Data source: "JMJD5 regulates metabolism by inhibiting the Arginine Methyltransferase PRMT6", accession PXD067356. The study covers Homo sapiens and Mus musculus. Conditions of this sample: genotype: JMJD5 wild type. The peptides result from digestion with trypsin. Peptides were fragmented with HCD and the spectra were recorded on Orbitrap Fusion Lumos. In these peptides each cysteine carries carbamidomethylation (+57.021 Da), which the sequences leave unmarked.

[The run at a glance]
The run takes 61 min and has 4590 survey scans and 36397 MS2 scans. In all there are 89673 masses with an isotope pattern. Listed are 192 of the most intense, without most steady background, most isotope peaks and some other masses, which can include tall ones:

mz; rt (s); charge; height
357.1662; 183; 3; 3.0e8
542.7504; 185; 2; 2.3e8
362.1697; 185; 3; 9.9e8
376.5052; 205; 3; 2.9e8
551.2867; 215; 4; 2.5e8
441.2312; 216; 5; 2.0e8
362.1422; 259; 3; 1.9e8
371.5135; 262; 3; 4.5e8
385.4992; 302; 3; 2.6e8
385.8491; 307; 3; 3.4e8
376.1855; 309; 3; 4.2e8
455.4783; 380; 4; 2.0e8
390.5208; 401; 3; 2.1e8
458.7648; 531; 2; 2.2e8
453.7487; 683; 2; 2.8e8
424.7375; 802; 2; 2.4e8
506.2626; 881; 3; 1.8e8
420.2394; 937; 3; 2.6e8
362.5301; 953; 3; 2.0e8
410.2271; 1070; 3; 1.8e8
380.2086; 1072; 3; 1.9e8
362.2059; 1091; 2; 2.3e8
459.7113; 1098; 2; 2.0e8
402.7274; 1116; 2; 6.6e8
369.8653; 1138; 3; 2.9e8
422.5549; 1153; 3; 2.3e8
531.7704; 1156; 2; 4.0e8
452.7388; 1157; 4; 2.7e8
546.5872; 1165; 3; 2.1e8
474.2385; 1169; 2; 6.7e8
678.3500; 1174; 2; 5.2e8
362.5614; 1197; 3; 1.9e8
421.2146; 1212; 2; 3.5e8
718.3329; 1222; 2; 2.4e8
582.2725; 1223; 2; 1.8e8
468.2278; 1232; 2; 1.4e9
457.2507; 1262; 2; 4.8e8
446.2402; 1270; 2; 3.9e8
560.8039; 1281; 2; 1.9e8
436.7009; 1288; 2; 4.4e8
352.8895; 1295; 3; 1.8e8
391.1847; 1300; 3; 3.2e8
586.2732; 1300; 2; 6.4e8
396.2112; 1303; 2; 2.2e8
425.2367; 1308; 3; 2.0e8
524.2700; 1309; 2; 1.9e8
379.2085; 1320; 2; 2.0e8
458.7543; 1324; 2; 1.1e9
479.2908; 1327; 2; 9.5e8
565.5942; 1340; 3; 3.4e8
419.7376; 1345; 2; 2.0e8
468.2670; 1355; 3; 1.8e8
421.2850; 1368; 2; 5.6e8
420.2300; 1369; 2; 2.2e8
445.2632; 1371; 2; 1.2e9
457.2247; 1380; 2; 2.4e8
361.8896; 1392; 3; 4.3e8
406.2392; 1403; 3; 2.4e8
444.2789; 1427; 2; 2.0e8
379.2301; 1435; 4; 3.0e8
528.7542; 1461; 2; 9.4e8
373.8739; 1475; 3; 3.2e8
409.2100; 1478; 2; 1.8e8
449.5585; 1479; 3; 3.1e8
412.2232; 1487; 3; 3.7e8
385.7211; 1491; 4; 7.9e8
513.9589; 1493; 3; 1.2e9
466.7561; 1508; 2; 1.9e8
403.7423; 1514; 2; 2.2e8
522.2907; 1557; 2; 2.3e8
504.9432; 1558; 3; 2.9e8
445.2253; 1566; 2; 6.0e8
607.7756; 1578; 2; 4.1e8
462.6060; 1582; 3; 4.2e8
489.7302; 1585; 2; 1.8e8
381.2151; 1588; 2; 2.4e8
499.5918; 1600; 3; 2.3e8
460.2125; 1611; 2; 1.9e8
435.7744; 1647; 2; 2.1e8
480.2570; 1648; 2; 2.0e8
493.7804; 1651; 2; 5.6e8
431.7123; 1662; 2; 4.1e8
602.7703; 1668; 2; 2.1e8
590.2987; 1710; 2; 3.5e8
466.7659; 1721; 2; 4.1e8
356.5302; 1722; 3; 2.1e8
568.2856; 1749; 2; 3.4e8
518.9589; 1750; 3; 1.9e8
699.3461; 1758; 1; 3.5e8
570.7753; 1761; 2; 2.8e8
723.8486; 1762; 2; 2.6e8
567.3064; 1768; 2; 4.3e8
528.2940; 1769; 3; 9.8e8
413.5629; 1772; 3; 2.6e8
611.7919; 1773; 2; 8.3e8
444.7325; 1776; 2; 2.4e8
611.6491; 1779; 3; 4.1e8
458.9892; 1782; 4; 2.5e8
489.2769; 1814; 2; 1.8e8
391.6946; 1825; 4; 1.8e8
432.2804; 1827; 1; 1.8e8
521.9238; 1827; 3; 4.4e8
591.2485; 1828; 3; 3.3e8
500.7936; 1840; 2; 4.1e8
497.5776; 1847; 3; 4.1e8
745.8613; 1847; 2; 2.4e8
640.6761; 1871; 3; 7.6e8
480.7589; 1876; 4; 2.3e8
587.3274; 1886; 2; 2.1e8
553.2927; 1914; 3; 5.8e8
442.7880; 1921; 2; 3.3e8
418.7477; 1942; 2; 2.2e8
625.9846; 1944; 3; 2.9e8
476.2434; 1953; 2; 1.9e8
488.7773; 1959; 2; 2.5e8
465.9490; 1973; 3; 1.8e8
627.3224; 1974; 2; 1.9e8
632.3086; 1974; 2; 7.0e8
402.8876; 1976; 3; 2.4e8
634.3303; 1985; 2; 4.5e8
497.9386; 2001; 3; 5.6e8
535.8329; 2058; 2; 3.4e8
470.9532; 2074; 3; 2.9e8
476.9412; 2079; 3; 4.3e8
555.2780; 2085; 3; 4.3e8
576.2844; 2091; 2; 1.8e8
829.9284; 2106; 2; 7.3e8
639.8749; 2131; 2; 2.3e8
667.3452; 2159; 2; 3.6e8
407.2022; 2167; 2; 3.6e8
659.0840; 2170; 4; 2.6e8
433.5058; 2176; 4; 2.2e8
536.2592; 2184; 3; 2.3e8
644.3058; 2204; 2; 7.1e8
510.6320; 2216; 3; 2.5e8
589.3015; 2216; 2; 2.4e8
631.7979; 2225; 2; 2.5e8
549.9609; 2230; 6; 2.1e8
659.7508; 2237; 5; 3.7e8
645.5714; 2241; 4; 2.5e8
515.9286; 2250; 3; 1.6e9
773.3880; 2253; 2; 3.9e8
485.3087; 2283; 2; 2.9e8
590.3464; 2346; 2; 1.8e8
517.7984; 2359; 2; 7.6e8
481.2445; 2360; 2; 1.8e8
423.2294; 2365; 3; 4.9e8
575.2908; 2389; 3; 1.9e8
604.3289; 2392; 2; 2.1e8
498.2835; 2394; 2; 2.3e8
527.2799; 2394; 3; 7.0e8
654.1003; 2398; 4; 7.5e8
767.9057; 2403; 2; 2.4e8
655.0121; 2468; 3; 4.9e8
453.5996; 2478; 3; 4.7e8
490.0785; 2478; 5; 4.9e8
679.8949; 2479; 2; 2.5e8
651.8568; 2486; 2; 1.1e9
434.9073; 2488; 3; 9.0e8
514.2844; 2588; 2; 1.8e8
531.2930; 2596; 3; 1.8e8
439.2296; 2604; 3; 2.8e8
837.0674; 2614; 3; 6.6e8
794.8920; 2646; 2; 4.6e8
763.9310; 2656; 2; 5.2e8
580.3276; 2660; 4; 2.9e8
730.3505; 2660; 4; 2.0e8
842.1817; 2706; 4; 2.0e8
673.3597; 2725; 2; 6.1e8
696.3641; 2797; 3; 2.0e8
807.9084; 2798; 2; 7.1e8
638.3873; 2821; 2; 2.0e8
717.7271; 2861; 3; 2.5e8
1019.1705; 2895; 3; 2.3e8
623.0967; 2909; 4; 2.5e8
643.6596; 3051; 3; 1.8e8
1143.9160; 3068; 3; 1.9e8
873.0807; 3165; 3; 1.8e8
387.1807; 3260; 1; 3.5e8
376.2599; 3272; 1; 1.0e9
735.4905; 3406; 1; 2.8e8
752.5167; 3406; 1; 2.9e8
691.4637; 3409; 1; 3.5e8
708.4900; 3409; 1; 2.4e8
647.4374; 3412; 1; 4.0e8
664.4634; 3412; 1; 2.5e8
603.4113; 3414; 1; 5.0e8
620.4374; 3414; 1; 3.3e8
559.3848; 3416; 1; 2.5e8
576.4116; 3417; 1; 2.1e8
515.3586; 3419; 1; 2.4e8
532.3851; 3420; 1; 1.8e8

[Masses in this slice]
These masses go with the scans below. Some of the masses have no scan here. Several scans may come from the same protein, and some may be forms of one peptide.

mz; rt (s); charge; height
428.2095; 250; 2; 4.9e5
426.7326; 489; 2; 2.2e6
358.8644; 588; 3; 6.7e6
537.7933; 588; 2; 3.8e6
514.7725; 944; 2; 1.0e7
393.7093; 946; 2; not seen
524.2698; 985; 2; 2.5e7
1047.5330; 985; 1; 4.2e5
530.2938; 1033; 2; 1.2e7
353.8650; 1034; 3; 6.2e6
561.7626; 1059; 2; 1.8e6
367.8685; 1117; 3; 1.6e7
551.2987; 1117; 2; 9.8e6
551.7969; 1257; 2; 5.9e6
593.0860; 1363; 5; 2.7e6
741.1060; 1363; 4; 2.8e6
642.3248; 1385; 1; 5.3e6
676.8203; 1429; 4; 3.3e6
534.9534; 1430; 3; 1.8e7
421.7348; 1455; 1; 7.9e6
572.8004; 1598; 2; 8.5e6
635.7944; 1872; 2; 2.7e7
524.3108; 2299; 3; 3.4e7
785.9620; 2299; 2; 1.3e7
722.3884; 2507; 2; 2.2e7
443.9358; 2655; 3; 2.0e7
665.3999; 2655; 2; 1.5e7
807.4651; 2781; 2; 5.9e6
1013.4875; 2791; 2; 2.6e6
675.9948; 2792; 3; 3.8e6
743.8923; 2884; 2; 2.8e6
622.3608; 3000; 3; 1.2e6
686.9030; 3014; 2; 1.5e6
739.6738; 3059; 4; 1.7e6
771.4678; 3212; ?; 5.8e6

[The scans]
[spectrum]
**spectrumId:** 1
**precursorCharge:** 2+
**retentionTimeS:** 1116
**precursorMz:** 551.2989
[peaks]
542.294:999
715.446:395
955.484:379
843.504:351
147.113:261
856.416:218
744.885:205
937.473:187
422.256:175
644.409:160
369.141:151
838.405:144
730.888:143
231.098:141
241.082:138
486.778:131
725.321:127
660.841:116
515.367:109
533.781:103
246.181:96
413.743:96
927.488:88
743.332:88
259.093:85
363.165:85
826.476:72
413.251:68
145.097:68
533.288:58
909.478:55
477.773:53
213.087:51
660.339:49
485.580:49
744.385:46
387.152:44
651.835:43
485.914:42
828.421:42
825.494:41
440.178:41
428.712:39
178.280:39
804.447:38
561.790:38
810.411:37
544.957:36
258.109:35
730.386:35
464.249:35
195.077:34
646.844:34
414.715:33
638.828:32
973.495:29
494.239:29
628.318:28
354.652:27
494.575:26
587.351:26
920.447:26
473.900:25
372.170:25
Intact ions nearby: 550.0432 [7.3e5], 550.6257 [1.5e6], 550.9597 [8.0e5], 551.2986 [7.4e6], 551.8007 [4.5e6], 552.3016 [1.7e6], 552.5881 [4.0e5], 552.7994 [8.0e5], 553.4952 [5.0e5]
Call: EEQAERLVK, 0.99
Protein: Hyaluronan mediated motility receptor (HMMR, O75330)
Fragment ions: 147.113: y1, 231.098: a2, 241.082: b2-H2O, 246.181: y2, 258.109: internal EQ, 259.093: b2, 363.165: b6-H2O(2+), 369.141: b3-H2O, 372.170: b6(2+), 387.152: b3, 413.251: y7-H2O(2+), 413.743: y7-NH3(2+), 422.256: y7(2+), 428.712: b7(2+), 440.178: b4-H2O, 477.773: y8-H2O(2+), 486.778: y8(2+), 515.367: y4, 542.294: precursor-H2O(2+), 644.409: y5, 715.446: y6, 725.321: b6-H2O, 743.332: b6, 825.494: y7-H2O, 826.476: y7-NH3, 828.421: a7, 838.405: b7-H2O, 843.504: y7, 856.416: b7, 927.488: a8, 937.473: b8-H2O, 955.484: b8

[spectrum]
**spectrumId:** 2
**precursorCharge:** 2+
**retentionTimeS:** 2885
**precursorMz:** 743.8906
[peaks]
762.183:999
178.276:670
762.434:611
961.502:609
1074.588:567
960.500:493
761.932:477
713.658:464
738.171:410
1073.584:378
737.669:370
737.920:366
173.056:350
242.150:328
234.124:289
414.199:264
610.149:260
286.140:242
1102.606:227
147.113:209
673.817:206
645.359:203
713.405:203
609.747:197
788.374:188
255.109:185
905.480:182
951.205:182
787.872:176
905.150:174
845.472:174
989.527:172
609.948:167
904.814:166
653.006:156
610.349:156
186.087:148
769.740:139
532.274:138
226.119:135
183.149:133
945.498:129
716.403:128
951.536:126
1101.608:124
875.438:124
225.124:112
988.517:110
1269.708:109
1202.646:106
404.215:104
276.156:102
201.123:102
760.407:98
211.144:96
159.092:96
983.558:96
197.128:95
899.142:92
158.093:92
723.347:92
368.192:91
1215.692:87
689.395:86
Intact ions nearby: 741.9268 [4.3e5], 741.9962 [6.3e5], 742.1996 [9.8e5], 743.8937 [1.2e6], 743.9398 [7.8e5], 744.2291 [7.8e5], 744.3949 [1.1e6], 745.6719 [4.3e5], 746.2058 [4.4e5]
Call: (+43.01)-ELQIDSLLQQEK, 0.90
Protein: Hyaluronan mediated motility receptor (HMMR, O75330)
Fragment ions: 147.113: y1, 173.056: b1, 276.156: y2, 286.140: b2, 404.215: y3, 414.199: b3, 532.274: y4, 645.359: y5, 845.472: y7, 960.500: y8, 1073.584: y9

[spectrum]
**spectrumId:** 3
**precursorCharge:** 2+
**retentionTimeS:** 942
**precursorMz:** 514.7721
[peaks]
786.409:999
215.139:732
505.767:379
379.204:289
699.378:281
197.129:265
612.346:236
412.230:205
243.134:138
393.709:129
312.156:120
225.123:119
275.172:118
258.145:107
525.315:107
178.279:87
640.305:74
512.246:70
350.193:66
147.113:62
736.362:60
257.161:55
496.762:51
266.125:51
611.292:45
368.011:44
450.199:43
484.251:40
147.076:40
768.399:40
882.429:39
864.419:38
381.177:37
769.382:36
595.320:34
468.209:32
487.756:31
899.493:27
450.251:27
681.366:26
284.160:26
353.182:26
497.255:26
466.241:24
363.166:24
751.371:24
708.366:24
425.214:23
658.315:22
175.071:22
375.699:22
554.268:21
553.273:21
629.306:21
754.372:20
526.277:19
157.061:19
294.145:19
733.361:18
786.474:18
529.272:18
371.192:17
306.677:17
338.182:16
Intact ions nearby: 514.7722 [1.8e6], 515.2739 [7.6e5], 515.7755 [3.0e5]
Call: ELSSSLHQK, 0.99
Protein: Hyaluronan mediated motility receptor (HMMR, O75330)
Fragment ions: 147.076: internal SS-CO, 147.113: y1, 157.061: internal SS-H2O, 175.071: internal SS, 215.139: a2, 225.123: b2-H2O, 243.134: b2, 257.161: y2-H2O, 258.145: y2-NH3, 266.125: internal HQ, 275.172: y2, 306.677: y5(2+), 312.156: b3-H2O, 338.182: internal SLH, 350.193: y6(2+), 393.709: y7(2+), 412.230: y3, 425.214: internal SSLH, 450.251: y8(2+), 466.241: internal SLHQ, 505.767: precursor-H2O(2+), 525.315: y4, 595.320: y5-NH3, 612.346: y5, 681.366: y6-H2O, 699.378: y6, 736.362: b7-H2O, 754.372: b7, 768.399: y7-H2O, 769.382: y7-NH3, 786.409: y7, 864.419: b8-H2O, 882.429: b8, 899.493: y8

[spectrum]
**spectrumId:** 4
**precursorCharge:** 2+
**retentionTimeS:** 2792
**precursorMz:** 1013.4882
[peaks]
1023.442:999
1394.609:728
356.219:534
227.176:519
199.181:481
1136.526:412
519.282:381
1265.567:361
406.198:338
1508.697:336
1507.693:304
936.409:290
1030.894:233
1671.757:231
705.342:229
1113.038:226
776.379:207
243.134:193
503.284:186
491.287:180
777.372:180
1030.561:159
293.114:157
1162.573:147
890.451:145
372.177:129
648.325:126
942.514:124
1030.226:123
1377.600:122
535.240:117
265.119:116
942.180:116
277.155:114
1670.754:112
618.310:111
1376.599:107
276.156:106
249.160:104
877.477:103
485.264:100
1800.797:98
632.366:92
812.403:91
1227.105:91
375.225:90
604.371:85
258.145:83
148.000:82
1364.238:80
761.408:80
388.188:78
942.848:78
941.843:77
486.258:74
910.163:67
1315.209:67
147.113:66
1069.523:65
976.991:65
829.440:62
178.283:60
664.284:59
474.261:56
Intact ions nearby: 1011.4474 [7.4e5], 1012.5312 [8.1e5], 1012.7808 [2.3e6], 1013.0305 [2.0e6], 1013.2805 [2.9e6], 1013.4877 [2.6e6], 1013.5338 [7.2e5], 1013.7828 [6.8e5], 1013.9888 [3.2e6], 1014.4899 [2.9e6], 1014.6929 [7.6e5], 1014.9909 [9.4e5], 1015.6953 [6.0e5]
Call: LLEYIEEISCASDQVEK, 0.99
Protein: Hyaluronan mediated motility receptor (HMMR, O75330)
Fragment ions: 147.113: y1, 199.181: a2, 227.176: b2, 243.134: internal LE, 249.160: internal YI-CO, 258.145: y2-H2O, 265.119: internal EY-CO, 276.156: y2, 277.155: internal YI, 293.114: internal EY, 356.219: b3, 372.177: internal IEE, 375.225: y3, 388.188: internal LEY-H2O, 406.198: internal LEY, 485.264: internal IEEI, 486.258: y4-NH3, 491.287: a4, 503.284: y4, 519.282: b4, 535.240: internal EYIE, 604.371: a5, 618.310: y5, 632.366: b5, 705.342: y6, 761.408: b6, 776.379: y7, 890.451: b7, 936.409: y8, 1023.442: y9, 1136.526: y10, 1265.567: y11, 1376.599: y12-H2O, 1377.600: y12-H2O M+1, 1394.609: y12, 1507.693: y13, 1508.697: y13 M+1, 1670.754: y14

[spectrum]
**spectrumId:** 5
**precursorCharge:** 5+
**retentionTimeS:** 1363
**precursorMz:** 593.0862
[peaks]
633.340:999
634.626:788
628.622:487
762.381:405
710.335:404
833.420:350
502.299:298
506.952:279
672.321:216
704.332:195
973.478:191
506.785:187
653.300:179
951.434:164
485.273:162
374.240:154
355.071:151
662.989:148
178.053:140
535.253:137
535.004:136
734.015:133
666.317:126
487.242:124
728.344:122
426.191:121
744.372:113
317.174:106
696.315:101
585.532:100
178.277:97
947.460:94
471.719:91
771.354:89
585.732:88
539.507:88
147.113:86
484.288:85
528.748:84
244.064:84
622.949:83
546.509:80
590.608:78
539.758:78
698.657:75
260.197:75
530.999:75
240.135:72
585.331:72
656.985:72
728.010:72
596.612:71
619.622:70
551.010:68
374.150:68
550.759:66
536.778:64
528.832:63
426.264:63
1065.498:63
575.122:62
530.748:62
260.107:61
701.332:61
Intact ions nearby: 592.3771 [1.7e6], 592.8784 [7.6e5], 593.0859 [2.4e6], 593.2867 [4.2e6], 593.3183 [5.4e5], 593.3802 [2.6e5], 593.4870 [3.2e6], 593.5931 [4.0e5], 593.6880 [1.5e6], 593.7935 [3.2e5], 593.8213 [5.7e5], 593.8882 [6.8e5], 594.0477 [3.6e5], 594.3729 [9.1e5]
Call: EKEDHVNRNREHNENLNAEMQNLK, 0.90
Protein: Hyaluronan mediated motility receptor (HMMR, O75330)
Fragment ions: 147.113: y1, 240.135: b2-H2O, 260.107: internal MQ, 260.197: y2, 317.174: y5(2+), 374.150: internal MQN, 374.240: y3, 484.288: y4-H2O, 485.273: y4-NH3, 502.299: y4, 596.612: b14(3+), 633.340: y5, 634.626: b15(3+), 672.321: b16(3+), 710.335: b17(3+), 734.015: b18(3+), 744.372: y6-H2O, 762.381: y6, 833.420: y7, 947.460: y8, 951.434: b15(2+)

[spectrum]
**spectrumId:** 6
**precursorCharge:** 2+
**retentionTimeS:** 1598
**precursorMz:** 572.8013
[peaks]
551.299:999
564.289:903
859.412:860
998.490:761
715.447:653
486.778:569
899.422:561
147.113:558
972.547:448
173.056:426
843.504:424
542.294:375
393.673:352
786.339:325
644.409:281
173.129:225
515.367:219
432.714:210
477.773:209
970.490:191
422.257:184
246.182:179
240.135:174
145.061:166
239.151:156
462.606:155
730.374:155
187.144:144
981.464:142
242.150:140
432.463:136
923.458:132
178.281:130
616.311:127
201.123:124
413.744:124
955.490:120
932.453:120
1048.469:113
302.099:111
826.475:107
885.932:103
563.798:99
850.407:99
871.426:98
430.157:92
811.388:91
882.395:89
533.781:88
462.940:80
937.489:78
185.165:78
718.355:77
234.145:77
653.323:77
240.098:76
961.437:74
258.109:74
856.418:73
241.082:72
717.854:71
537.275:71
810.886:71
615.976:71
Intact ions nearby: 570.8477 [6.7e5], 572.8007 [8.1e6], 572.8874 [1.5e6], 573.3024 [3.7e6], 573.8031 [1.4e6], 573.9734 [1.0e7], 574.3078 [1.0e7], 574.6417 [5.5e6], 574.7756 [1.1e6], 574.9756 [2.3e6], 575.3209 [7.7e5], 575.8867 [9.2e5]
Relative to scan 1, this peptide measures about 43.00 Da heavier. The peaks in common include that scan's y1, y2, y4, y5, y6, y7, y7(2+) and y8(2+). Moved by the same mass, divided by the ion's charge: scan 1's b2 to 302.099, b3 to 430.157, b6 to 786.339, b6(2+) to 393.673, b7 to 899.422.
Call: (+43.01)-EEQAERLVK, 0.90
Protein: Hyaluronan mediated motility receptor (HMMR, O75330)
Fragment ions: 145.061: a1, 147.113: y1, 173.056: b1, 240.098: internal EQ-H2O, 246.182: y2, 258.109: internal EQ, 302.099: b2, 393.673: b6(2+), 413.744: y7-NH3(2+), 422.257: y7(2+), 430.157: b3, 477.773: y8-H2O(2+), 486.778: y8(2+), 515.367: y4, 563.798: precursor-H2O(2+), 564.289: precursor-NH3(2+), 644.409: y5, 715.447: y6, 786.339: b6, 826.475: y7-NH3, 843.504: y7, 871.426: a7, 882.395: b7-NH3, 899.422: b7, 970.490: a8, 972.547: y8, 981.464: b8-NH3, 998.490: b8

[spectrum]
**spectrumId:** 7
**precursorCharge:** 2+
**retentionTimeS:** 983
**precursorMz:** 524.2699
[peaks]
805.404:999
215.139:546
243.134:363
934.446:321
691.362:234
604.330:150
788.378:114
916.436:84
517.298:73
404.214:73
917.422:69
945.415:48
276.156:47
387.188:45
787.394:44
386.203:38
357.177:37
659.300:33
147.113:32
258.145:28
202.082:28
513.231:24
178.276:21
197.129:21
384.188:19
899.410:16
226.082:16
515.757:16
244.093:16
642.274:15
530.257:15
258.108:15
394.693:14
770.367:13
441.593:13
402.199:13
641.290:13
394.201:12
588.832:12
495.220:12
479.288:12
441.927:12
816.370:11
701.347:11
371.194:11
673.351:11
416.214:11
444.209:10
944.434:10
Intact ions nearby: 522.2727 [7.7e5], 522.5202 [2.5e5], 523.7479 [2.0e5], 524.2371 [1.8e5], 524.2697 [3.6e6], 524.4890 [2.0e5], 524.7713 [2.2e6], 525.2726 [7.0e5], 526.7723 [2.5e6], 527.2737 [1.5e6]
Call: LENSSLQEK, 0.99
Protein: Hyaluronan mediated motility receptor (HMMR, O75330)
Fragment ions: 147.113: y1, 202.082: internal NS, 215.139: a2, 226.082: internal EN-H2O, 243.134: b2, 244.093: internal EN, 258.108: internal QE, 258.145: y2-H2O, 276.156: y2, 357.177: b3, 371.194: internal LQE, 386.203: y3-H2O, 387.188: y3-NH3, 394.201: y7-H2O(2+), 394.693: y7-NH3(2+), 402.199: internal NSSL, 404.214: y3, 416.214: a4, 444.209: b4, 513.231: b5-H2O, 515.757: precursor-NH3(2+), 517.298: y4, 604.330: y5, 673.351: y6-H2O, 691.362: y6, 787.394: y7-H2O, 788.378: y7-NH3, 805.404: y7, 916.436: y8-H2O, 917.422: y8-NH3, 934.446: y8

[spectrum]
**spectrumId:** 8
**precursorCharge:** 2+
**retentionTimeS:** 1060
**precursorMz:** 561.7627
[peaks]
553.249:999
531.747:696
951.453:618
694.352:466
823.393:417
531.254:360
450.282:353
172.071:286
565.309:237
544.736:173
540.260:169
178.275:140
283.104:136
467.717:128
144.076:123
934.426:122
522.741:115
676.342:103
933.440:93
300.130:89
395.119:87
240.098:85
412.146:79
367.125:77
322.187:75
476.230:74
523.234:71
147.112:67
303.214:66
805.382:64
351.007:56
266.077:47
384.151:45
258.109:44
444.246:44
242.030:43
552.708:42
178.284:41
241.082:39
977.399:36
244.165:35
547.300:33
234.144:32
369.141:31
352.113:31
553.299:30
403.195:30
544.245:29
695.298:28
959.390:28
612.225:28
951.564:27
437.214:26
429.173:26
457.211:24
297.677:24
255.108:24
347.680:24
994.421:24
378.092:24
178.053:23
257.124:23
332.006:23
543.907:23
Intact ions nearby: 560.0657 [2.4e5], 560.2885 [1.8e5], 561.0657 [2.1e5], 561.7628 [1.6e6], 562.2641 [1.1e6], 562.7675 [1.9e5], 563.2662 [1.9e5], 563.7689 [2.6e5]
Call: (+43.01)-QQEEDFRK, 0.80; or anything else, 0.20
Protein: Hyaluronan mediated motility receptor (HMMR, O75330), if the peptide is right
Fragment ions: 144.076: a1, 147.112: y1, 172.071: b1, 240.098: internal QE-H2O, 258.109: internal QE, 283.104: b2-NH3, 300.130: b2, 303.214: y2, 347.680: y5(2+), 403.195: y6-H2O(2+), 412.146: b3-NH3, 429.173: b3, 450.282: y3, 467.717: y7-NH3(2+), 476.230: y7(2+), 547.300: y4-H2O, 553.249: precursor-NH3(2+), 565.309: y4, 676.342: y5-H2O, 694.352: y5, 805.382: y6-H2O, 823.393: y6, 933.440: y7-H2O, 934.426: y7-NH3, 951.453: y7, 959.390: b7-NH3

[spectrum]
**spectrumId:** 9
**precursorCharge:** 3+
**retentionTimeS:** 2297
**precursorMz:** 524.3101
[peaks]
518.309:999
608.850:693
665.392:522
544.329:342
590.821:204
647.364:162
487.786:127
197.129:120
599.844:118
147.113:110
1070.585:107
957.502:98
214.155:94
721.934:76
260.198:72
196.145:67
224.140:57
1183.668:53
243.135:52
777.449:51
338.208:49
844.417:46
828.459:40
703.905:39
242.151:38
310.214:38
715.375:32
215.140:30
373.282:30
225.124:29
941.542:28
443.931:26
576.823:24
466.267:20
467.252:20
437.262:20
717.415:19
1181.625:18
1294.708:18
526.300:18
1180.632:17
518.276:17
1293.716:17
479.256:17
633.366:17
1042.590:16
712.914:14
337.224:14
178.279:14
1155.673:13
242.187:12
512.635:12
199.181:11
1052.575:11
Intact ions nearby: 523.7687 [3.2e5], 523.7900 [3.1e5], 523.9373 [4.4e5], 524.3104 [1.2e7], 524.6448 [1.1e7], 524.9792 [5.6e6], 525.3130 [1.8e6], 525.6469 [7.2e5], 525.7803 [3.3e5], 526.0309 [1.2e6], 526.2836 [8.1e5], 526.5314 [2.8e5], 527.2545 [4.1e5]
Call: QLIELTRTNELLK, 0.99
Protein: Hyaluronan mediated motility receptor (HMMR, O75330)
Fragment ions: 147.113: y1, 197.129: internal LT-H2O, 214.155: a2, 215.140: internal LT, 224.140: b2-H2O, 225.124: b2-NH3, 242.151: b2, 242.187: y2-H2O, 243.135: internal IE, 260.198: y2, 337.224: b3-H2O, 338.208: b3-NH3, 373.282: y3, 437.262: y7(2+), 443.931: y11(3+), 466.267: b4-H2O, 467.252: b4-NH3, 487.786: y8(2+), 518.309: precursor-H2O(3+), 526.300: b9-H2O(2+), 544.329: y9(2+), 590.821: b10-H2O(2+), 599.844: y10-H2O(2+), 608.850: y10(2+), 647.364: b11-H2O(2+), 665.392: y11(2+), 703.905: b12-H2O(2+), 712.914: b12(2+), 717.415: y6, 721.934: y12(2+), 1052.575: b9-NH3, 1180.632: b10-H2O, 1181.625: b10-NH3, 1293.716: b11-H2O, 1294.708: b11-NH3

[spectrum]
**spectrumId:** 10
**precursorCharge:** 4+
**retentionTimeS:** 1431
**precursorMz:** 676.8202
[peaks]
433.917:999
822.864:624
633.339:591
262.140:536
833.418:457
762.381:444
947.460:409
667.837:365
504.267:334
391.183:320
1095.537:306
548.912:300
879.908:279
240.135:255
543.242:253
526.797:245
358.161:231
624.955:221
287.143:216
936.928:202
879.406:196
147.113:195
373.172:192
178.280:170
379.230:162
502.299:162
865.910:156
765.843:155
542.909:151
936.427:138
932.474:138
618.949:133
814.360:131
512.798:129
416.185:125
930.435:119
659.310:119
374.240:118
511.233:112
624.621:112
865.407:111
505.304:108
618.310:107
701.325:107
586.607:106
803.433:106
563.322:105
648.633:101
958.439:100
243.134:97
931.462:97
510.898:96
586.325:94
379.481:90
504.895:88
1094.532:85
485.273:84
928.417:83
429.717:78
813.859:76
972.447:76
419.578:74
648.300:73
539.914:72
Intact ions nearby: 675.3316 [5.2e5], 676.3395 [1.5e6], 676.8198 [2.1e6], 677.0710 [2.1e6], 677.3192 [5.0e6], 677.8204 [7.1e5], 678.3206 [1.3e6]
Against scan 5, the neutral mass is about 257.14 Da lighter. Recurring here: that scan's y1, y3, y4, y5, y6, y7 and y8. Shifted by that mass, divided by the ion's charge: scan 5's b14(3+) to 510.898 (b12(3+) here), b15(2+) to 822.864 (b13(2+) here), b15(3+) to 548.912 (b13(3+) here), b16(3+) to 586.607 (b14(3+) here), b17(3+) to 624.621 (b15(3+) here).
Call: EDHVNRNREHNENLNAEMQNLK, 0.99
Protein: Hyaluronan mediated motility receptor (HMMR, O75330)
Fragment ions: 147.113: y1, 374.240: y3, 485.273: y4-NH3, 502.299: y4, 510.898: b12(3+), 511.233: b12(3+) M+1, 548.912: b13(3+), 586.607: b14(3+), 624.621: b15(3+), 624.955: b15(3+) M+1, 633.339: y5, 648.300: b16(3+), 648.633: b16(3+) M+1, 701.325: b11(2+), 762.381: y6, 765.843: b12(2+), 813.859: b13-H2O(2+), 814.360: b13-H2O(2+) M+1, 822.864: b13(2+), 833.418: y7, 879.406: b14(2+), 879.908: b14(2+) M+1, 930.435: y8-NH3, 936.427: b15(2+), 936.928: b15(2+) M+1, 947.460: y8

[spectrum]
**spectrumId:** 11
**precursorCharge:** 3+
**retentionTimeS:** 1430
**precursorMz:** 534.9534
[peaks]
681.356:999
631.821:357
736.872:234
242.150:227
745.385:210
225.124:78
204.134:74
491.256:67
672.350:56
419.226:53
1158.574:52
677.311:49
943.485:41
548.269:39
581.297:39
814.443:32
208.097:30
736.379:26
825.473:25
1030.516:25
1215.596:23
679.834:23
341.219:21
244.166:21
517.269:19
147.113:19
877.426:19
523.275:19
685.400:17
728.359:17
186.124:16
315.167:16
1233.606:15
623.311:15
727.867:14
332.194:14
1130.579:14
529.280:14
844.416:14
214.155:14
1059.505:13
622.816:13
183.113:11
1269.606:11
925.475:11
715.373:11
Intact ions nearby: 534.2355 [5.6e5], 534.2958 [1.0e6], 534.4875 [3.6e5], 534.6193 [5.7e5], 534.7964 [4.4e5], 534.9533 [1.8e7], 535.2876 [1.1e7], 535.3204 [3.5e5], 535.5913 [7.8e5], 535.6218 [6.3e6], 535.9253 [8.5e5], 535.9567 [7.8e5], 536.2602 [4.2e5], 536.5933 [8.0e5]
Call: LQVTQRSLEESQGK, 0.99
Protein: Hyaluronan mediated motility receptor (HMMR, O75330)
Fragment ions: 147.113: y1, 186.124: y2-H2O, 204.134: y2, 214.155: a2, 225.124: b2-NH3, 242.150: b2, 315.167: y3-NH3, 332.194: y3, 341.219: b3, 419.226: y4, 517.269: y9(2+), 529.280: precursor-NH3(3+), 548.269: y5, 581.297: y10(2+), 622.816: y11-H2O(2+), 623.311: y11-NH3(2+), 631.821: y11(2+), 672.350: y12-H2O(2+), 677.311: y6, 681.356: y12(2+), 736.379: y13-H2O(2+), 736.872: y13-NH3(2+), 745.385: y13(2+), 877.426: y8

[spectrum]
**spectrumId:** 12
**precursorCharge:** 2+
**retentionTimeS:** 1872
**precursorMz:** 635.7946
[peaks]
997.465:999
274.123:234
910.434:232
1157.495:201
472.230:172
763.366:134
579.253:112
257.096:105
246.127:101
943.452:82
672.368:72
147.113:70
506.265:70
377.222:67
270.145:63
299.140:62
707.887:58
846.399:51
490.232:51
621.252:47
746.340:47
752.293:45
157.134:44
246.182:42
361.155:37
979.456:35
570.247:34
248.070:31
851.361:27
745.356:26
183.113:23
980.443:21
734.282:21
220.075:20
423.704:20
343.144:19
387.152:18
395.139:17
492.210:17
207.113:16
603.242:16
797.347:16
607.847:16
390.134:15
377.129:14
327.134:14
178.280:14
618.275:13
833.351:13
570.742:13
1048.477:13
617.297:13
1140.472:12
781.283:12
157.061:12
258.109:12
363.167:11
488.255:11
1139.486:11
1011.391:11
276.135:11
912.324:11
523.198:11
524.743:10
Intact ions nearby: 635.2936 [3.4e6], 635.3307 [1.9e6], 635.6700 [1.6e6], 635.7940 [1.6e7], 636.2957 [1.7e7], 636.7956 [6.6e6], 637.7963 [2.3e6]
Call: LCSFQEEMVK, 0.99
Protein: Hyaluronan mediated motility receptor (HMMR, O75330)
Fragment ions: 147.113: y1, 220.075: internal CS-CO, 246.127: a2, 246.182: y2, 248.070: internal CS, 258.109: internal QE, 274.123: b2, 276.135: internal FQ, 343.144: b3-H2O, 361.155: b3, 363.167: internal SFQ, 377.129: internal CSF-H2O, 377.222: y3, 387.152: internal QEE, 390.134: internal EEM, 395.139: internal CSF, 488.255: y4-H2O, 490.232: y8-H2O(2+), 492.210: internal SFQE, 506.265: y4, 523.198: internal CSFQ, 570.247: y9-H2O(2+), 570.742: y9-NH3(2+), 579.253: y9(2+), 617.297: y5-H2O, 618.275: b5-H2O, 745.356: y6-H2O, 746.340: y6-NH3, 763.366: y6, 910.434: y7, 979.456: y8-H2O, 980.443: y8-NH3, 997.465: y8, 1139.486: y9-H2O, 1140.472: y9-NH3, 1157.495: y9

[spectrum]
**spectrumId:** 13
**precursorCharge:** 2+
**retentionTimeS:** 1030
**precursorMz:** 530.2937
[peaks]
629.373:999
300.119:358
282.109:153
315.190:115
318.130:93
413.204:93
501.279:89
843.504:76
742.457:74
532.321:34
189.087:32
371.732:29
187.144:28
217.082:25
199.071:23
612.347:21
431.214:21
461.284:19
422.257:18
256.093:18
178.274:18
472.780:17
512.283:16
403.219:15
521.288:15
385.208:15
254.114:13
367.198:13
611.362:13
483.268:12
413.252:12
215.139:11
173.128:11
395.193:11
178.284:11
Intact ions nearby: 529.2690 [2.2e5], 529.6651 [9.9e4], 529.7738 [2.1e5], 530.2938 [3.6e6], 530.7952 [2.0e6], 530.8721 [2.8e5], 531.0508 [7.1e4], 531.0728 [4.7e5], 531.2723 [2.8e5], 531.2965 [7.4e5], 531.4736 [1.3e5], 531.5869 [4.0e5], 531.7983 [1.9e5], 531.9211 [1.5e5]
Call: DTTLPASARK, 0.99
Protein: Hyaluronan mediated motility receptor (HMMR, O75330)
Fragment ions: 187.144: internal TL-CO, 189.087: a2, 199.071: b2-H2O, 215.139: internal TL, 217.082: b2, 300.119: b3-H2O, 315.190: y6(2+), 318.130: b3, 371.732: y7(2+), 403.219: a4, 413.204: b4-H2O, 413.252: y8-H2O(2+), 422.257: y8(2+), 431.214: b4, 461.284: y4, 472.780: y9(2+), 483.268: internal PASAR, 521.288: precursor-H2O(2+), 532.321: y5, 611.362: y6-H2O, 612.347: y6-NH3, 629.373: y6, 742.457: y7, 843.504: y8

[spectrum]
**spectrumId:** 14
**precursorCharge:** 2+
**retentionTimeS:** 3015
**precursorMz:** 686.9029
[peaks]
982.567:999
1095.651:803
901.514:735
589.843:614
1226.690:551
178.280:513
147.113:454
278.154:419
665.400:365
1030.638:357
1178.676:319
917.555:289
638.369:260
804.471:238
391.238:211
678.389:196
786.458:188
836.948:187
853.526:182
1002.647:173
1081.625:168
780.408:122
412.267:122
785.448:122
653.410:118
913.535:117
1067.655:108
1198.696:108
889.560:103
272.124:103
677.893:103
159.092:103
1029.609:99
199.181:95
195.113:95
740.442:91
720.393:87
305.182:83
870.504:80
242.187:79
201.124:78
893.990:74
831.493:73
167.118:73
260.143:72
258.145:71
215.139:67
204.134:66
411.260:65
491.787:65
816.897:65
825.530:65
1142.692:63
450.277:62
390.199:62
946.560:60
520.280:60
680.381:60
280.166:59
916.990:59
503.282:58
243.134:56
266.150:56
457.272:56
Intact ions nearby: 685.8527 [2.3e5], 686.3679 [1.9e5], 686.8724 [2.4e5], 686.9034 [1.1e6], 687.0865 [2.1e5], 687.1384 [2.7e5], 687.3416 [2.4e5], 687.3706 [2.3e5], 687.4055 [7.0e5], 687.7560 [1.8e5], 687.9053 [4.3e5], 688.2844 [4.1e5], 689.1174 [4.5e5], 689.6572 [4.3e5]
Call: (+43.01)-NLRILSLELMK, 0.45; or anything else, 0.55
Protein: Hyaluronan mediated motility receptor (HMMR, O75330), if the peptide is right
Fragment ions: 147.113: y1, 260.143: y2-H2O, 278.154: y2, 391.238: y3, 491.787: b8(2+), 520.280: y4, 653.410: b5, 677.893: precursor-H2O(2+), 678.389: precursor-NH3(2+), 720.393: y6, 740.442: b6, 825.530: a7, 853.526: b7, 946.560: y8, 982.567: b8, 1067.655: a9, 1095.651: b9, 1198.696: a10, 1226.690: b10

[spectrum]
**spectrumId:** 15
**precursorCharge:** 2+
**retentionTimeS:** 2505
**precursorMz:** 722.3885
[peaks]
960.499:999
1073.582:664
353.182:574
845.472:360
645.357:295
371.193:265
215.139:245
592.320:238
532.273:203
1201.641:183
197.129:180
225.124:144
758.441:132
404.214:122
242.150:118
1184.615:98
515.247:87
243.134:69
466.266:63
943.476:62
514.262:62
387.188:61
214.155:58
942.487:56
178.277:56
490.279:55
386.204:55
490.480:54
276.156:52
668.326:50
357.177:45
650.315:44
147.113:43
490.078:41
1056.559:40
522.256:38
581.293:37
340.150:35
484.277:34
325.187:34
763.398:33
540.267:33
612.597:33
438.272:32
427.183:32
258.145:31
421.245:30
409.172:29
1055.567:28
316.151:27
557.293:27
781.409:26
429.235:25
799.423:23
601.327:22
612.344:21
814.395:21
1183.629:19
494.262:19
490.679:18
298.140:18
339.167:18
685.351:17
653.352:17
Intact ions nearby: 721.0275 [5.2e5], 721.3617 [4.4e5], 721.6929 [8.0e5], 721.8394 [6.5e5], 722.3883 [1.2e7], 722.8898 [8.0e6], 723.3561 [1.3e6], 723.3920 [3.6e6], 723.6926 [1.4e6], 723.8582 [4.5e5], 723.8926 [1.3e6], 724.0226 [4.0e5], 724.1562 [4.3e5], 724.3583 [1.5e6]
Against scan 2, this peptide measures about 43.00 Da lighter. Recurring here: scan 2's y1, y2, y3, y4, y5, y7, y8 and y9. Moved by the same mass: scan 2's b2 to 243.134, b3 to 371.193.
Call: ELQIDSLLQQEK, 0.99
Protein: Hyaluronan mediated motility receptor (HMMR, O75330)
Fragment ions: 147.113: y1, 214.155: internal LQ-CO, 215.139: a2, 225.124: b2-H2O, 242.150: internal LQ, 243.134: b2, 258.145: y2-H2O, 276.156: y2, 298.140: internal IDS-H2O, 316.151: internal IDS, 353.182: b3-H2O, 357.177: internal QID, 371.193: b3, 386.204: y3-H2O, 387.188: y3-NH3, 404.214: y3, 429.235: internal IDSL, 466.266: b4-H2O, 484.277: b4, 514.262: y4-H2O, 515.247: y4-NH3, 532.273: y4, 581.293: b5-H2O, 592.320: y10-H2O(2+), 601.327: y10(2+), 645.357: y5, 668.326: b6-H2O, 758.441: y6, 781.409: b7-H2O, 799.423: b7, 845.472: y7, 942.487: y8-H2O, 943.476: y8-NH3, 960.499: y8, 1055.567: y9-H2O, 1056.559: y9-NH3, 1073.582: y9, 1183.629: y10-H2O, 1184.615: y10-NH3, 1201.641: y10

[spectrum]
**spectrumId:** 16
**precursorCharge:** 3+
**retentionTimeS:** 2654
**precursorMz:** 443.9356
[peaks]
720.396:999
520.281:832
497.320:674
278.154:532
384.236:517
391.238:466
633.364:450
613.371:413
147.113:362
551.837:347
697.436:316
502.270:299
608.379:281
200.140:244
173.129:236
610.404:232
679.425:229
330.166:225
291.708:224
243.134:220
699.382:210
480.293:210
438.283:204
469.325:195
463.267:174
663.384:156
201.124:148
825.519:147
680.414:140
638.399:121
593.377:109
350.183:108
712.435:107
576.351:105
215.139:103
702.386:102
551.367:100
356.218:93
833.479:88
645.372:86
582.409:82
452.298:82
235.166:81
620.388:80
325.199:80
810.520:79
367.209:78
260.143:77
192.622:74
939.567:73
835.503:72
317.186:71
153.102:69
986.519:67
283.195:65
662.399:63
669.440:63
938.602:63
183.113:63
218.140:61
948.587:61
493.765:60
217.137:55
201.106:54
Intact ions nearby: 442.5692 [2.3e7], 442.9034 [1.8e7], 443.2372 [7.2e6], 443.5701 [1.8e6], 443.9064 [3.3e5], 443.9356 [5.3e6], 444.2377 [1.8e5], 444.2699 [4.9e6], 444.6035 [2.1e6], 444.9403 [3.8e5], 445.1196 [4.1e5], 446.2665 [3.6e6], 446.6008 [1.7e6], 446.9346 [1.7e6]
Call: NLRILSLELMK, 0.99
Protein: Hyaluronan mediated motility receptor (HMMR, O75330)
Fragment ions: 147.113: y1, 173.129: internal LS-CO, 183.113: internal LS-H2O, 192.622: b3(2+), 200.140: a2, 201.124: internal LS, 215.139: internal LE-CO, 243.134: internal LE, 260.143: y2-H2O, 278.154: y2, 317.186: y5(2+), 330.166: internal SLE, 356.218: internal LEL, 367.209: b3-NH3, 384.236: b3, 391.238: y3, 469.325: a4, 480.293: b4-NH3, 497.320: b4, 502.270: y4-H2O, 520.281: y4, 551.837: y9(2+), 582.409: a5, 593.377: b5-NH3, 608.379: y10(2+), 610.404: b5, 633.364: y5, 669.440: a6, 679.425: b6-H2O, 680.414: b6-NH3, 697.436: b6, 702.386: y6-H2O, 720.396: y6, 810.520: b7, 833.479: y7, 939.567: b8

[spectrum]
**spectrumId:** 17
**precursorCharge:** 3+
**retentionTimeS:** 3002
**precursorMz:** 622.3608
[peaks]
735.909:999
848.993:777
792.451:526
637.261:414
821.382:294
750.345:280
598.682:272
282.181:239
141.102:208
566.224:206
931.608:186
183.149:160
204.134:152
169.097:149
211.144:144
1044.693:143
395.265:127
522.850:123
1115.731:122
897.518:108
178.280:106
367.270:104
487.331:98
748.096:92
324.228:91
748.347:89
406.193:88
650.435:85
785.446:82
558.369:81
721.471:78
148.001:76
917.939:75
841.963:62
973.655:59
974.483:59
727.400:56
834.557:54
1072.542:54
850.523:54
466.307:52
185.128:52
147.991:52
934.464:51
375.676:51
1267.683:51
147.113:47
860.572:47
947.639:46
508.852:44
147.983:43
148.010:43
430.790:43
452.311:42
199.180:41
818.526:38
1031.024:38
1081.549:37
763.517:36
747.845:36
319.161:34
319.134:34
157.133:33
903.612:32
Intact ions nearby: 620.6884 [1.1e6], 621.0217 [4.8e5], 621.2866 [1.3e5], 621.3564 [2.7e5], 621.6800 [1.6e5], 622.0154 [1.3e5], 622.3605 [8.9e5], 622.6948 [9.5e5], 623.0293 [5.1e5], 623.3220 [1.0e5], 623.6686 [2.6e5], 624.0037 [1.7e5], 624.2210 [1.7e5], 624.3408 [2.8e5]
Call: APLLPRLGLLALACSDGK, 0.99
Protein: General transcription factor 3C polypeptide 2 (GTF3C2, Q8WUA4)
Fragment ions: 141.102: a2, 147.113: y1, 157.133: internal LA-CO, 169.097: b2, 183.149: internal PL-CO, 185.128: internal LA, 204.134: y2, 211.144: internal PL, 282.181: b3, 319.134: y6(2+), 319.161: y3, 324.228: internal PLL, 367.270: a4, 375.676: y7(2+), 395.265: b4, 406.193: y4, 466.307: b9(2+), 522.850: b10(2+), 558.369: b11(2+), 566.224: y5, 598.682: y17(3+), 637.261: y6, 650.435: b13(2+), 727.400: y14-NH3(2+), 735.909: y14(2+), 750.345: y7, 792.451: y15(2+), 818.526: b8, 821.382: y8, 848.993: y16(2+), 897.518: y17(2+), 903.612: a9, 931.608: b9, 934.464: y9, 1044.693: b10, 1115.731: b11

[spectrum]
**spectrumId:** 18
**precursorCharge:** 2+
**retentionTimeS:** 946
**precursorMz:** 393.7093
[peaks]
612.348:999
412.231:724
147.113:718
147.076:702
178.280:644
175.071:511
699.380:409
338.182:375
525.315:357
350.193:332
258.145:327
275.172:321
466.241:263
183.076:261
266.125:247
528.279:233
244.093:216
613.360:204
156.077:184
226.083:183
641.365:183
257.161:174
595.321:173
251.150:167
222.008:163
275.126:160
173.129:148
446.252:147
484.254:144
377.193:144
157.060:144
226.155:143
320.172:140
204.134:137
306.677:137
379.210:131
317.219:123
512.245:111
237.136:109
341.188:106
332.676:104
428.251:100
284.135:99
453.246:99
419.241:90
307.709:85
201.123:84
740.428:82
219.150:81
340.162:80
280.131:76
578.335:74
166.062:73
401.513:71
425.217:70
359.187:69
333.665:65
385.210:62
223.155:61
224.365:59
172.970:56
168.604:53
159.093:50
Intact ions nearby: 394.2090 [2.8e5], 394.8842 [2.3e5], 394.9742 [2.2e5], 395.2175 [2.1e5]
Against scan 3, the neutral mass is about 242.13 Da lighter. Shared peaks include that scan's y1, y2, y3, y4, y5, y5(2+), y6 and y6(2+). Shifted by that mass: that scan's b7 to 512.245 (b5 here).
Call: SSSLHQK, 0.99
Protein: Hyaluronan mediated motility receptor (HMMR, O75330)
Fragment ions: 147.076: a2, 147.113: y1, 157.060: b2-H2O, 173.129: internal SL-CO, 175.071: b2, 201.123: internal SL, 223.155: internal LH-CO, 244.093: b3-H2O, 251.150: internal LH, 257.161: y2-H2O, 258.145: y2-NH3, 266.125: internal HQ, 275.172: y2, 306.677: y5(2+), 320.172: internal SLH-H2O, 338.182: internal SLH, 341.188: y6-H2O(2+), 350.193: y6(2+), 379.210: internal LHQ, 412.231: y3, 425.217: internal SSLH, 466.241: internal SLHQ, 484.254: a5, 512.245: b5, 525.315: y4, 595.321: y5-NH3, 612.348: y5, 699.380: y6

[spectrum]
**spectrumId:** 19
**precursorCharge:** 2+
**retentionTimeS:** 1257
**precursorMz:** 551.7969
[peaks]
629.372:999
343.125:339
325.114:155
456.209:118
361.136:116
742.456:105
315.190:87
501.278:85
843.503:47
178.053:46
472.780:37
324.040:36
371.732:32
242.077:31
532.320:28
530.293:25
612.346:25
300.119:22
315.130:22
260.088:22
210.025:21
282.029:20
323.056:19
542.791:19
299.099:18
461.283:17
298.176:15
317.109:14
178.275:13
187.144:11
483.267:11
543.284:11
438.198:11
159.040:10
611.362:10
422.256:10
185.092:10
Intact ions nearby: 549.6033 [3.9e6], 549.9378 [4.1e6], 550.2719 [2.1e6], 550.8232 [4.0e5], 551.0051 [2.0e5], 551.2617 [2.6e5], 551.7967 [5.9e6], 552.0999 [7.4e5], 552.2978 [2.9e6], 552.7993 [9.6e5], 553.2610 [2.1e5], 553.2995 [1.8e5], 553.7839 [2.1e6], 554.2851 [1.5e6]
Against scan 13, this peptide measures about 43.01 Da heavier. The peaks in common include scan 13's y5, y6, y6(2+), y7, y7(2+), y8, y8(2+) and y9(2+). Shifted by that mass: scan 13's b2 to 260.088, b3 to 361.136.
Call: (+43.01)-DTTLPASARK, 0.90
Protein: Hyaluronan mediated motility receptor (HMMR, O75330)
Fragment ions: 159.040: b1, 242.077: b2-H2O, 260.088: b2, 315.190: y6(2+), 343.125: b3-H2O, 361.136: b3, 371.732: y7(2+), 422.256: y8(2+), 456.209: b4-H2O, 461.283: y4, 472.780: y9(2+), 483.267: internal PASAR, 532.320: y5, 542.791: precursor-H2O(2+), 543.284: precursor-NH3(2+), 611.362: y6-H2O, 612.346: y6-NH3, 629.372: y6, 742.456: y7, 843.503: y8

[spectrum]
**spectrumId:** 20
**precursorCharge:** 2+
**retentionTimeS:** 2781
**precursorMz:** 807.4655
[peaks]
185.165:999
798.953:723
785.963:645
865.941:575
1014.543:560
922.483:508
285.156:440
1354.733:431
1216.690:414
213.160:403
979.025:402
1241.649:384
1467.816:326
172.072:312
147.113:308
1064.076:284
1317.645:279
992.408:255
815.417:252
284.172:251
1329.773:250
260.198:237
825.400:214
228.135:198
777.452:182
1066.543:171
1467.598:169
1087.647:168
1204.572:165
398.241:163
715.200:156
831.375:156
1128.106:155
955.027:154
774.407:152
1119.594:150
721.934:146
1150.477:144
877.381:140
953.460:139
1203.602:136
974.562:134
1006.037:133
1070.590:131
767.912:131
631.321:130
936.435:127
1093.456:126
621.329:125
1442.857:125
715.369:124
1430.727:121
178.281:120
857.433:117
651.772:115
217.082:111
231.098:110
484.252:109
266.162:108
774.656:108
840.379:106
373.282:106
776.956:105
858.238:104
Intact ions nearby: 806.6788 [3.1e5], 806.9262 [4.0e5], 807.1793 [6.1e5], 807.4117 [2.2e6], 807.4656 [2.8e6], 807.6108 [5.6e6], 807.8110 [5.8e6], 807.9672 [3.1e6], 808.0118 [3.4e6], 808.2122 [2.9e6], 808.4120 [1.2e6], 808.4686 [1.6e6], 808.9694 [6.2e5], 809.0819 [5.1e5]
Compared with scan 9, this peptide measures about 43.01 Da heavier. Shared peaks include scan 9's y1, y2, y3 and y12(2+). Moved by the same mass: scan 9's b2 to 285.156.
Call: (+43.01)-QLIELTRTNELLK, 0.90
Protein: Hyaluronan mediated motility receptor (HMMR, O75330)
Fragment ions: 147.113: y1, 172.072: b1, 260.198: y2, 285.156: b2, 373.282: y3, 398.241: b3, 621.329: b10(2+), 721.934: y12(2+), 798.953: precursor-NH3(2+), 974.562: y8, 1087.647: y9, 1216.690: y10, 1241.649: b10, 1329.773: y11, 1354.733: b11, 1442.857: y12, 1467.816: b12

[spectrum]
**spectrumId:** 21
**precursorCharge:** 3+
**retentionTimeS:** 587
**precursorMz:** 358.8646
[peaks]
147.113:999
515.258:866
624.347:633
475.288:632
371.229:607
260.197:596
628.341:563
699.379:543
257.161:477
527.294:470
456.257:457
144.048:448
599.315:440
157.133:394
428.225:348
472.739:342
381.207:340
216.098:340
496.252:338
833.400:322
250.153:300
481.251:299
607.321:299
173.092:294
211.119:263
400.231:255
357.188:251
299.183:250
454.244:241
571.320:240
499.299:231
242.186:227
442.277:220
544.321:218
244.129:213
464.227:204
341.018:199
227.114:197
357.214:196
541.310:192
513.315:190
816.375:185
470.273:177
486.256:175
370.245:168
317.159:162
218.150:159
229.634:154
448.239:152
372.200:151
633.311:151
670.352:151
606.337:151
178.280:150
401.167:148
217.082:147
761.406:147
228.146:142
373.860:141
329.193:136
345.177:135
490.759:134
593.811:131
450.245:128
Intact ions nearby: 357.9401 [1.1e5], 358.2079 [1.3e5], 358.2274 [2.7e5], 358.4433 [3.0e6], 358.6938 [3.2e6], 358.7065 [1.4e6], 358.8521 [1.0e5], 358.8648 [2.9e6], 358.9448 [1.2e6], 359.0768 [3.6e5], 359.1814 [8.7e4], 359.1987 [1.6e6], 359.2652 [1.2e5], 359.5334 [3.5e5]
Call: LKDENSQLK, 0.99
Protein: Hyaluronan mediated motility receptor (HMMR, O75330)
Fragment ions: 147.113: y1, 229.634: y4-NH3(2+), 242.186: b2, 260.197: y2, 357.214: b3, 370.245: y3-H2O, 371.229: y3-NH3, 472.739: y8-NH3(2+), 475.288: y4, 481.251: y8(2+), 486.256: b4, 571.320: y5-H2O, 816.375: y7-NH3, 833.400: y7
Another precursor seems to contribute: AARELEHSRYAK (4+), giving 218.150: y2, 299.183: b3, 428.225: b4, 541.310: b5, 624.347: y5, 670.352: b6, 761.406: y6

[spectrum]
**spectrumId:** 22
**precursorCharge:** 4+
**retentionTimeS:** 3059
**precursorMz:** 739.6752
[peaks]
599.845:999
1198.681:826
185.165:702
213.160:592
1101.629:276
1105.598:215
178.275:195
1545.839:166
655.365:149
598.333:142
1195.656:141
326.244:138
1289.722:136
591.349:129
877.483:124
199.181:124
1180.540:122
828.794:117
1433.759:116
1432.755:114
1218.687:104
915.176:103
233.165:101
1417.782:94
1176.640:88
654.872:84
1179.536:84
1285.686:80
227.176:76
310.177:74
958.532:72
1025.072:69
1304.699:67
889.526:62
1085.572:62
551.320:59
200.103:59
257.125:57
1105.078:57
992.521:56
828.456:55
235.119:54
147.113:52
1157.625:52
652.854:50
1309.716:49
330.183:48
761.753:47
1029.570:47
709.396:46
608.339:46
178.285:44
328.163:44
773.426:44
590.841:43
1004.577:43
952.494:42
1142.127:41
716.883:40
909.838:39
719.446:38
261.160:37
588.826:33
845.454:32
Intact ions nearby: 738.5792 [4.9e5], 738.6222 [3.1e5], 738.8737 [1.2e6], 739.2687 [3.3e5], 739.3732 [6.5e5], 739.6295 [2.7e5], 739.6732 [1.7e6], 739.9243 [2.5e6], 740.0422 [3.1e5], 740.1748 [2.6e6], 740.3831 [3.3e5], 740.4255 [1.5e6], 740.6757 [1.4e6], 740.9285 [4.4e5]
Call: VLLFSLPHPEALLAQQPPDAVKPAIYK, 0.90
Protein: General transcription factor 3C polypeptide 2 (GTF3C2, Q8WUA4)
Fragment ions: 147.113: y1, 185.165: a2, 199.181: internal LL-CO, 200.103: internal AQ, 213.160: b2, 227.176: internal LL, 233.165: internal LF-CO, 235.119: internal PH, 257.125: internal QQ, 261.160: internal LF, 310.177: y2, 326.244: b3, 328.163: internal AQQ, 551.320: y10(2+), 590.841: y11-H2O(2+), 591.349: y5, 599.845: y11(2+), 608.339: internal PPDAVK, 654.872: y12-H2O(2+), 655.365: y12-NH3(2+), 719.446: y6, 761.753: y21(3+), 828.456: y23(3+), 828.794: y23(3+) M+1, 877.483: y24(3+), 889.526: b8-H2O, 915.176: y25(3+), 1025.072: y19(2+), 1101.629: y10, 1142.127: y21(2+), 1198.681: y11, 1309.716: y12-NH3

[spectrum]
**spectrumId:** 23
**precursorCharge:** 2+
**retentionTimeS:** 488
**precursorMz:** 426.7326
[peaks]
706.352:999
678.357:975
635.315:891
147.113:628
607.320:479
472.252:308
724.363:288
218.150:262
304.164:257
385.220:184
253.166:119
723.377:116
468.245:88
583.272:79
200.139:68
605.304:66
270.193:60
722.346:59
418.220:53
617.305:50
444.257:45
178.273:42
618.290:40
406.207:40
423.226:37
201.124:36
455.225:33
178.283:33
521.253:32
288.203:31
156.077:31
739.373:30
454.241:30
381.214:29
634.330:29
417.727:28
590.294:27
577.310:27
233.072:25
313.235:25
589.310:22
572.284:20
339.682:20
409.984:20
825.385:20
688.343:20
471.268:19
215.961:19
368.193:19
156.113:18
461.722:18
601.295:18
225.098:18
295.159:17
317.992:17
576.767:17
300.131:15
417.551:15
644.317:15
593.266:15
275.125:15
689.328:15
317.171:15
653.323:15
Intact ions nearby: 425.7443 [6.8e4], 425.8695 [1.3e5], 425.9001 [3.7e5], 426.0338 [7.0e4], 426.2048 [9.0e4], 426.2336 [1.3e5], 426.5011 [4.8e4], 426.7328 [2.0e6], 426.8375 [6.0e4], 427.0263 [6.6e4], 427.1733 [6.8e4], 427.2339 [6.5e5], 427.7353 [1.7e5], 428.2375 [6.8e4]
Call: IRDSYAK, 0.99
Protein: Hyaluronan mediated motility receptor (HMMR, O75330)
Fragment ions: 147.113: y1, 200.139: y2-H2O, 201.124: y2-NH3, 218.150: y2, 253.166: b2-NH3, 270.193: b2, 368.193: b3-NH3, 381.214: y3, 385.220: b3, 417.727: precursor-H2O(2+), 418.220: precursor-NH3(2+), 444.257: a4, 454.241: b4-H2O, 455.225: b4-NH3, 468.245: y4, 472.252: b4, 583.272: y5, 607.320: a5, 617.305: b5-H2O, 618.290: b5-NH3, 635.315: b5, 678.357: a6, 688.343: b6-H2O, 689.328: b6-NH3, 706.352: b6, 722.346: y6-NH3, 739.373: y6

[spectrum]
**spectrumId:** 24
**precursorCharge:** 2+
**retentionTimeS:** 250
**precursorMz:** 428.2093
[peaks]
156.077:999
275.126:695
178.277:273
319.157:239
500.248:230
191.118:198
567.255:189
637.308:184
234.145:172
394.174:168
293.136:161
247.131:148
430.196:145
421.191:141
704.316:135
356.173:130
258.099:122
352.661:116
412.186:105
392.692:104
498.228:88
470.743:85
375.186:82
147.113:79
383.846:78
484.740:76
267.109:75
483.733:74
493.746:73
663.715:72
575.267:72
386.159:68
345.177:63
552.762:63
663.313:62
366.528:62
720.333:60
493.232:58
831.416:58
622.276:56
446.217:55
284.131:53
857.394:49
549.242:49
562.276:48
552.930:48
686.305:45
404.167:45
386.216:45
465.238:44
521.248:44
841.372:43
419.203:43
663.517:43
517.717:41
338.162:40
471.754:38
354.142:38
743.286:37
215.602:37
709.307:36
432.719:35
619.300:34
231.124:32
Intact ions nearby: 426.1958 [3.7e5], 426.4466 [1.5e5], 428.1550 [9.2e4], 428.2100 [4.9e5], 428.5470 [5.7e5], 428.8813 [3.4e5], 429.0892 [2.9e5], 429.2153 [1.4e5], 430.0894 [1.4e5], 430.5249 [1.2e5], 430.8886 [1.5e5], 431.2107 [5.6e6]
Call: AFHHESK, 0.99
Protein: Hyaluronan mediated motility receptor (HMMR, O75330)
Fragment ions: 147.113: y1, 191.118: a2, 234.145: y2, 319.157: y5(2+), 338.162: b3-H2O, 345.177: y3-H2O, 354.142: internal HES, 356.173: b3, 386.159: internal HHE-H2O, 392.692: y6(2+), 404.167: internal HHE, 419.203: precursor-H2O(2+), 465.238: a4, 493.232: b4, 500.248: y4, 619.300: y5-H2O, 622.276: b5, 637.308: y5, 709.307: b6

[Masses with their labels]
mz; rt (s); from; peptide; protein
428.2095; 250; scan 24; AFHHESK; HMMR
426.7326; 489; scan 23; IRDSYAK; HMMR
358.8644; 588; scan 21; LKDENSQLK; HMMR
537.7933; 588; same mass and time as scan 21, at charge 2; LKDENSQLK; HMMR
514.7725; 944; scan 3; ELSSSLHQK; HMMR
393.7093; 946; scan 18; SSSLHQK; HMMR
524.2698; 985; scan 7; LENSSLQEK; HMMR
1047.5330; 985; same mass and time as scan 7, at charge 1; LENSSLQEK; HMMR
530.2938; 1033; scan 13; DTTLPASARK; HMMR
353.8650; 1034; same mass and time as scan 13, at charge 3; DTTLPASARK; HMMR
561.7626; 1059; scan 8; (+43.01)-QQEEDFRK (uncertain); HMMR, if the peptide is right
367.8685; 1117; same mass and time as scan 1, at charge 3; EEQAERLVK; HMMR
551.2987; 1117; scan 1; EEQAERLVK; HMMR
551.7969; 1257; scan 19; (+43.01)-DTTLPASARK; HMMR
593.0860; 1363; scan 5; EKEDHVNRNREHNENLNAEMQNLK; HMMR
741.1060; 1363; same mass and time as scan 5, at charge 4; EKEDHVNRNREHNENLNAEMQNLK; HMMR
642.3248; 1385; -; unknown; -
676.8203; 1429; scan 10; EDHVNRNREHNENLNAEMQNLK; HMMR
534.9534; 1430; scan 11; LQVTQRSLEESQGK; HMMR
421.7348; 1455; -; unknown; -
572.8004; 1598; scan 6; (+43.01)-EEQAERLVK; HMMR
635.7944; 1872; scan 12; LCSFQEEMVK; HMMR
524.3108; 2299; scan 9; QLIELTRTNELLK; HMMR
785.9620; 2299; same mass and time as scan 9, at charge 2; QLIELTRTNELLK; HMMR
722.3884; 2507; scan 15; ELQIDSLLQQEK; HMMR
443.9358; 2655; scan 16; NLRILSLELMK; HMMR
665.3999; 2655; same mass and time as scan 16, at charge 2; NLRILSLELMK; HMMR
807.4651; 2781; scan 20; (+43.01)-QLIELTRTNELLK; HMMR
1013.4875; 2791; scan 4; LLEYIEEISCASDQVEK; HMMR
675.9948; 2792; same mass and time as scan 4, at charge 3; LLEYIEEISCASDQVEK; HMMR
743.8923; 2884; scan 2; (+43.01)-ELQIDSLLQQEK; HMMR
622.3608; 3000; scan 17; APLLPRLGLLALACSDGK; GTF3C2
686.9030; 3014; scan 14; (+43.01)-NLRILSLELMK (only a guess); HMMR, if the peptide is right
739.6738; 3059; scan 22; VLLFSLPHPEALLAQQPPDAVKPAIYK; GTF3C2
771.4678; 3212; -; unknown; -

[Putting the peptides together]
- Scans 1, 2, 3, 4, 5, 6, 7, 9, 10, 11, 12, 13, 15, 16, 18, 19, 20, 21, 23 and 24: 16 peptides of Hyaluronan mediated motility receptor (HMMR, O75330). These scans cover residues 59-68, 139-151, 162-172, 195-208, 233-249, 299-322, 339-369, 392-400, 475-483, 621-627, 644-652 and 690-696 of its 724 residues. Scans 8 and 14 may belong here too.
- Scans 17 and 22: 2 peptides of General transcription factor 3C polypeptide 2 (GTF3C2, Q8WUA4). These scans cover residues 490-534 of its 911 residues.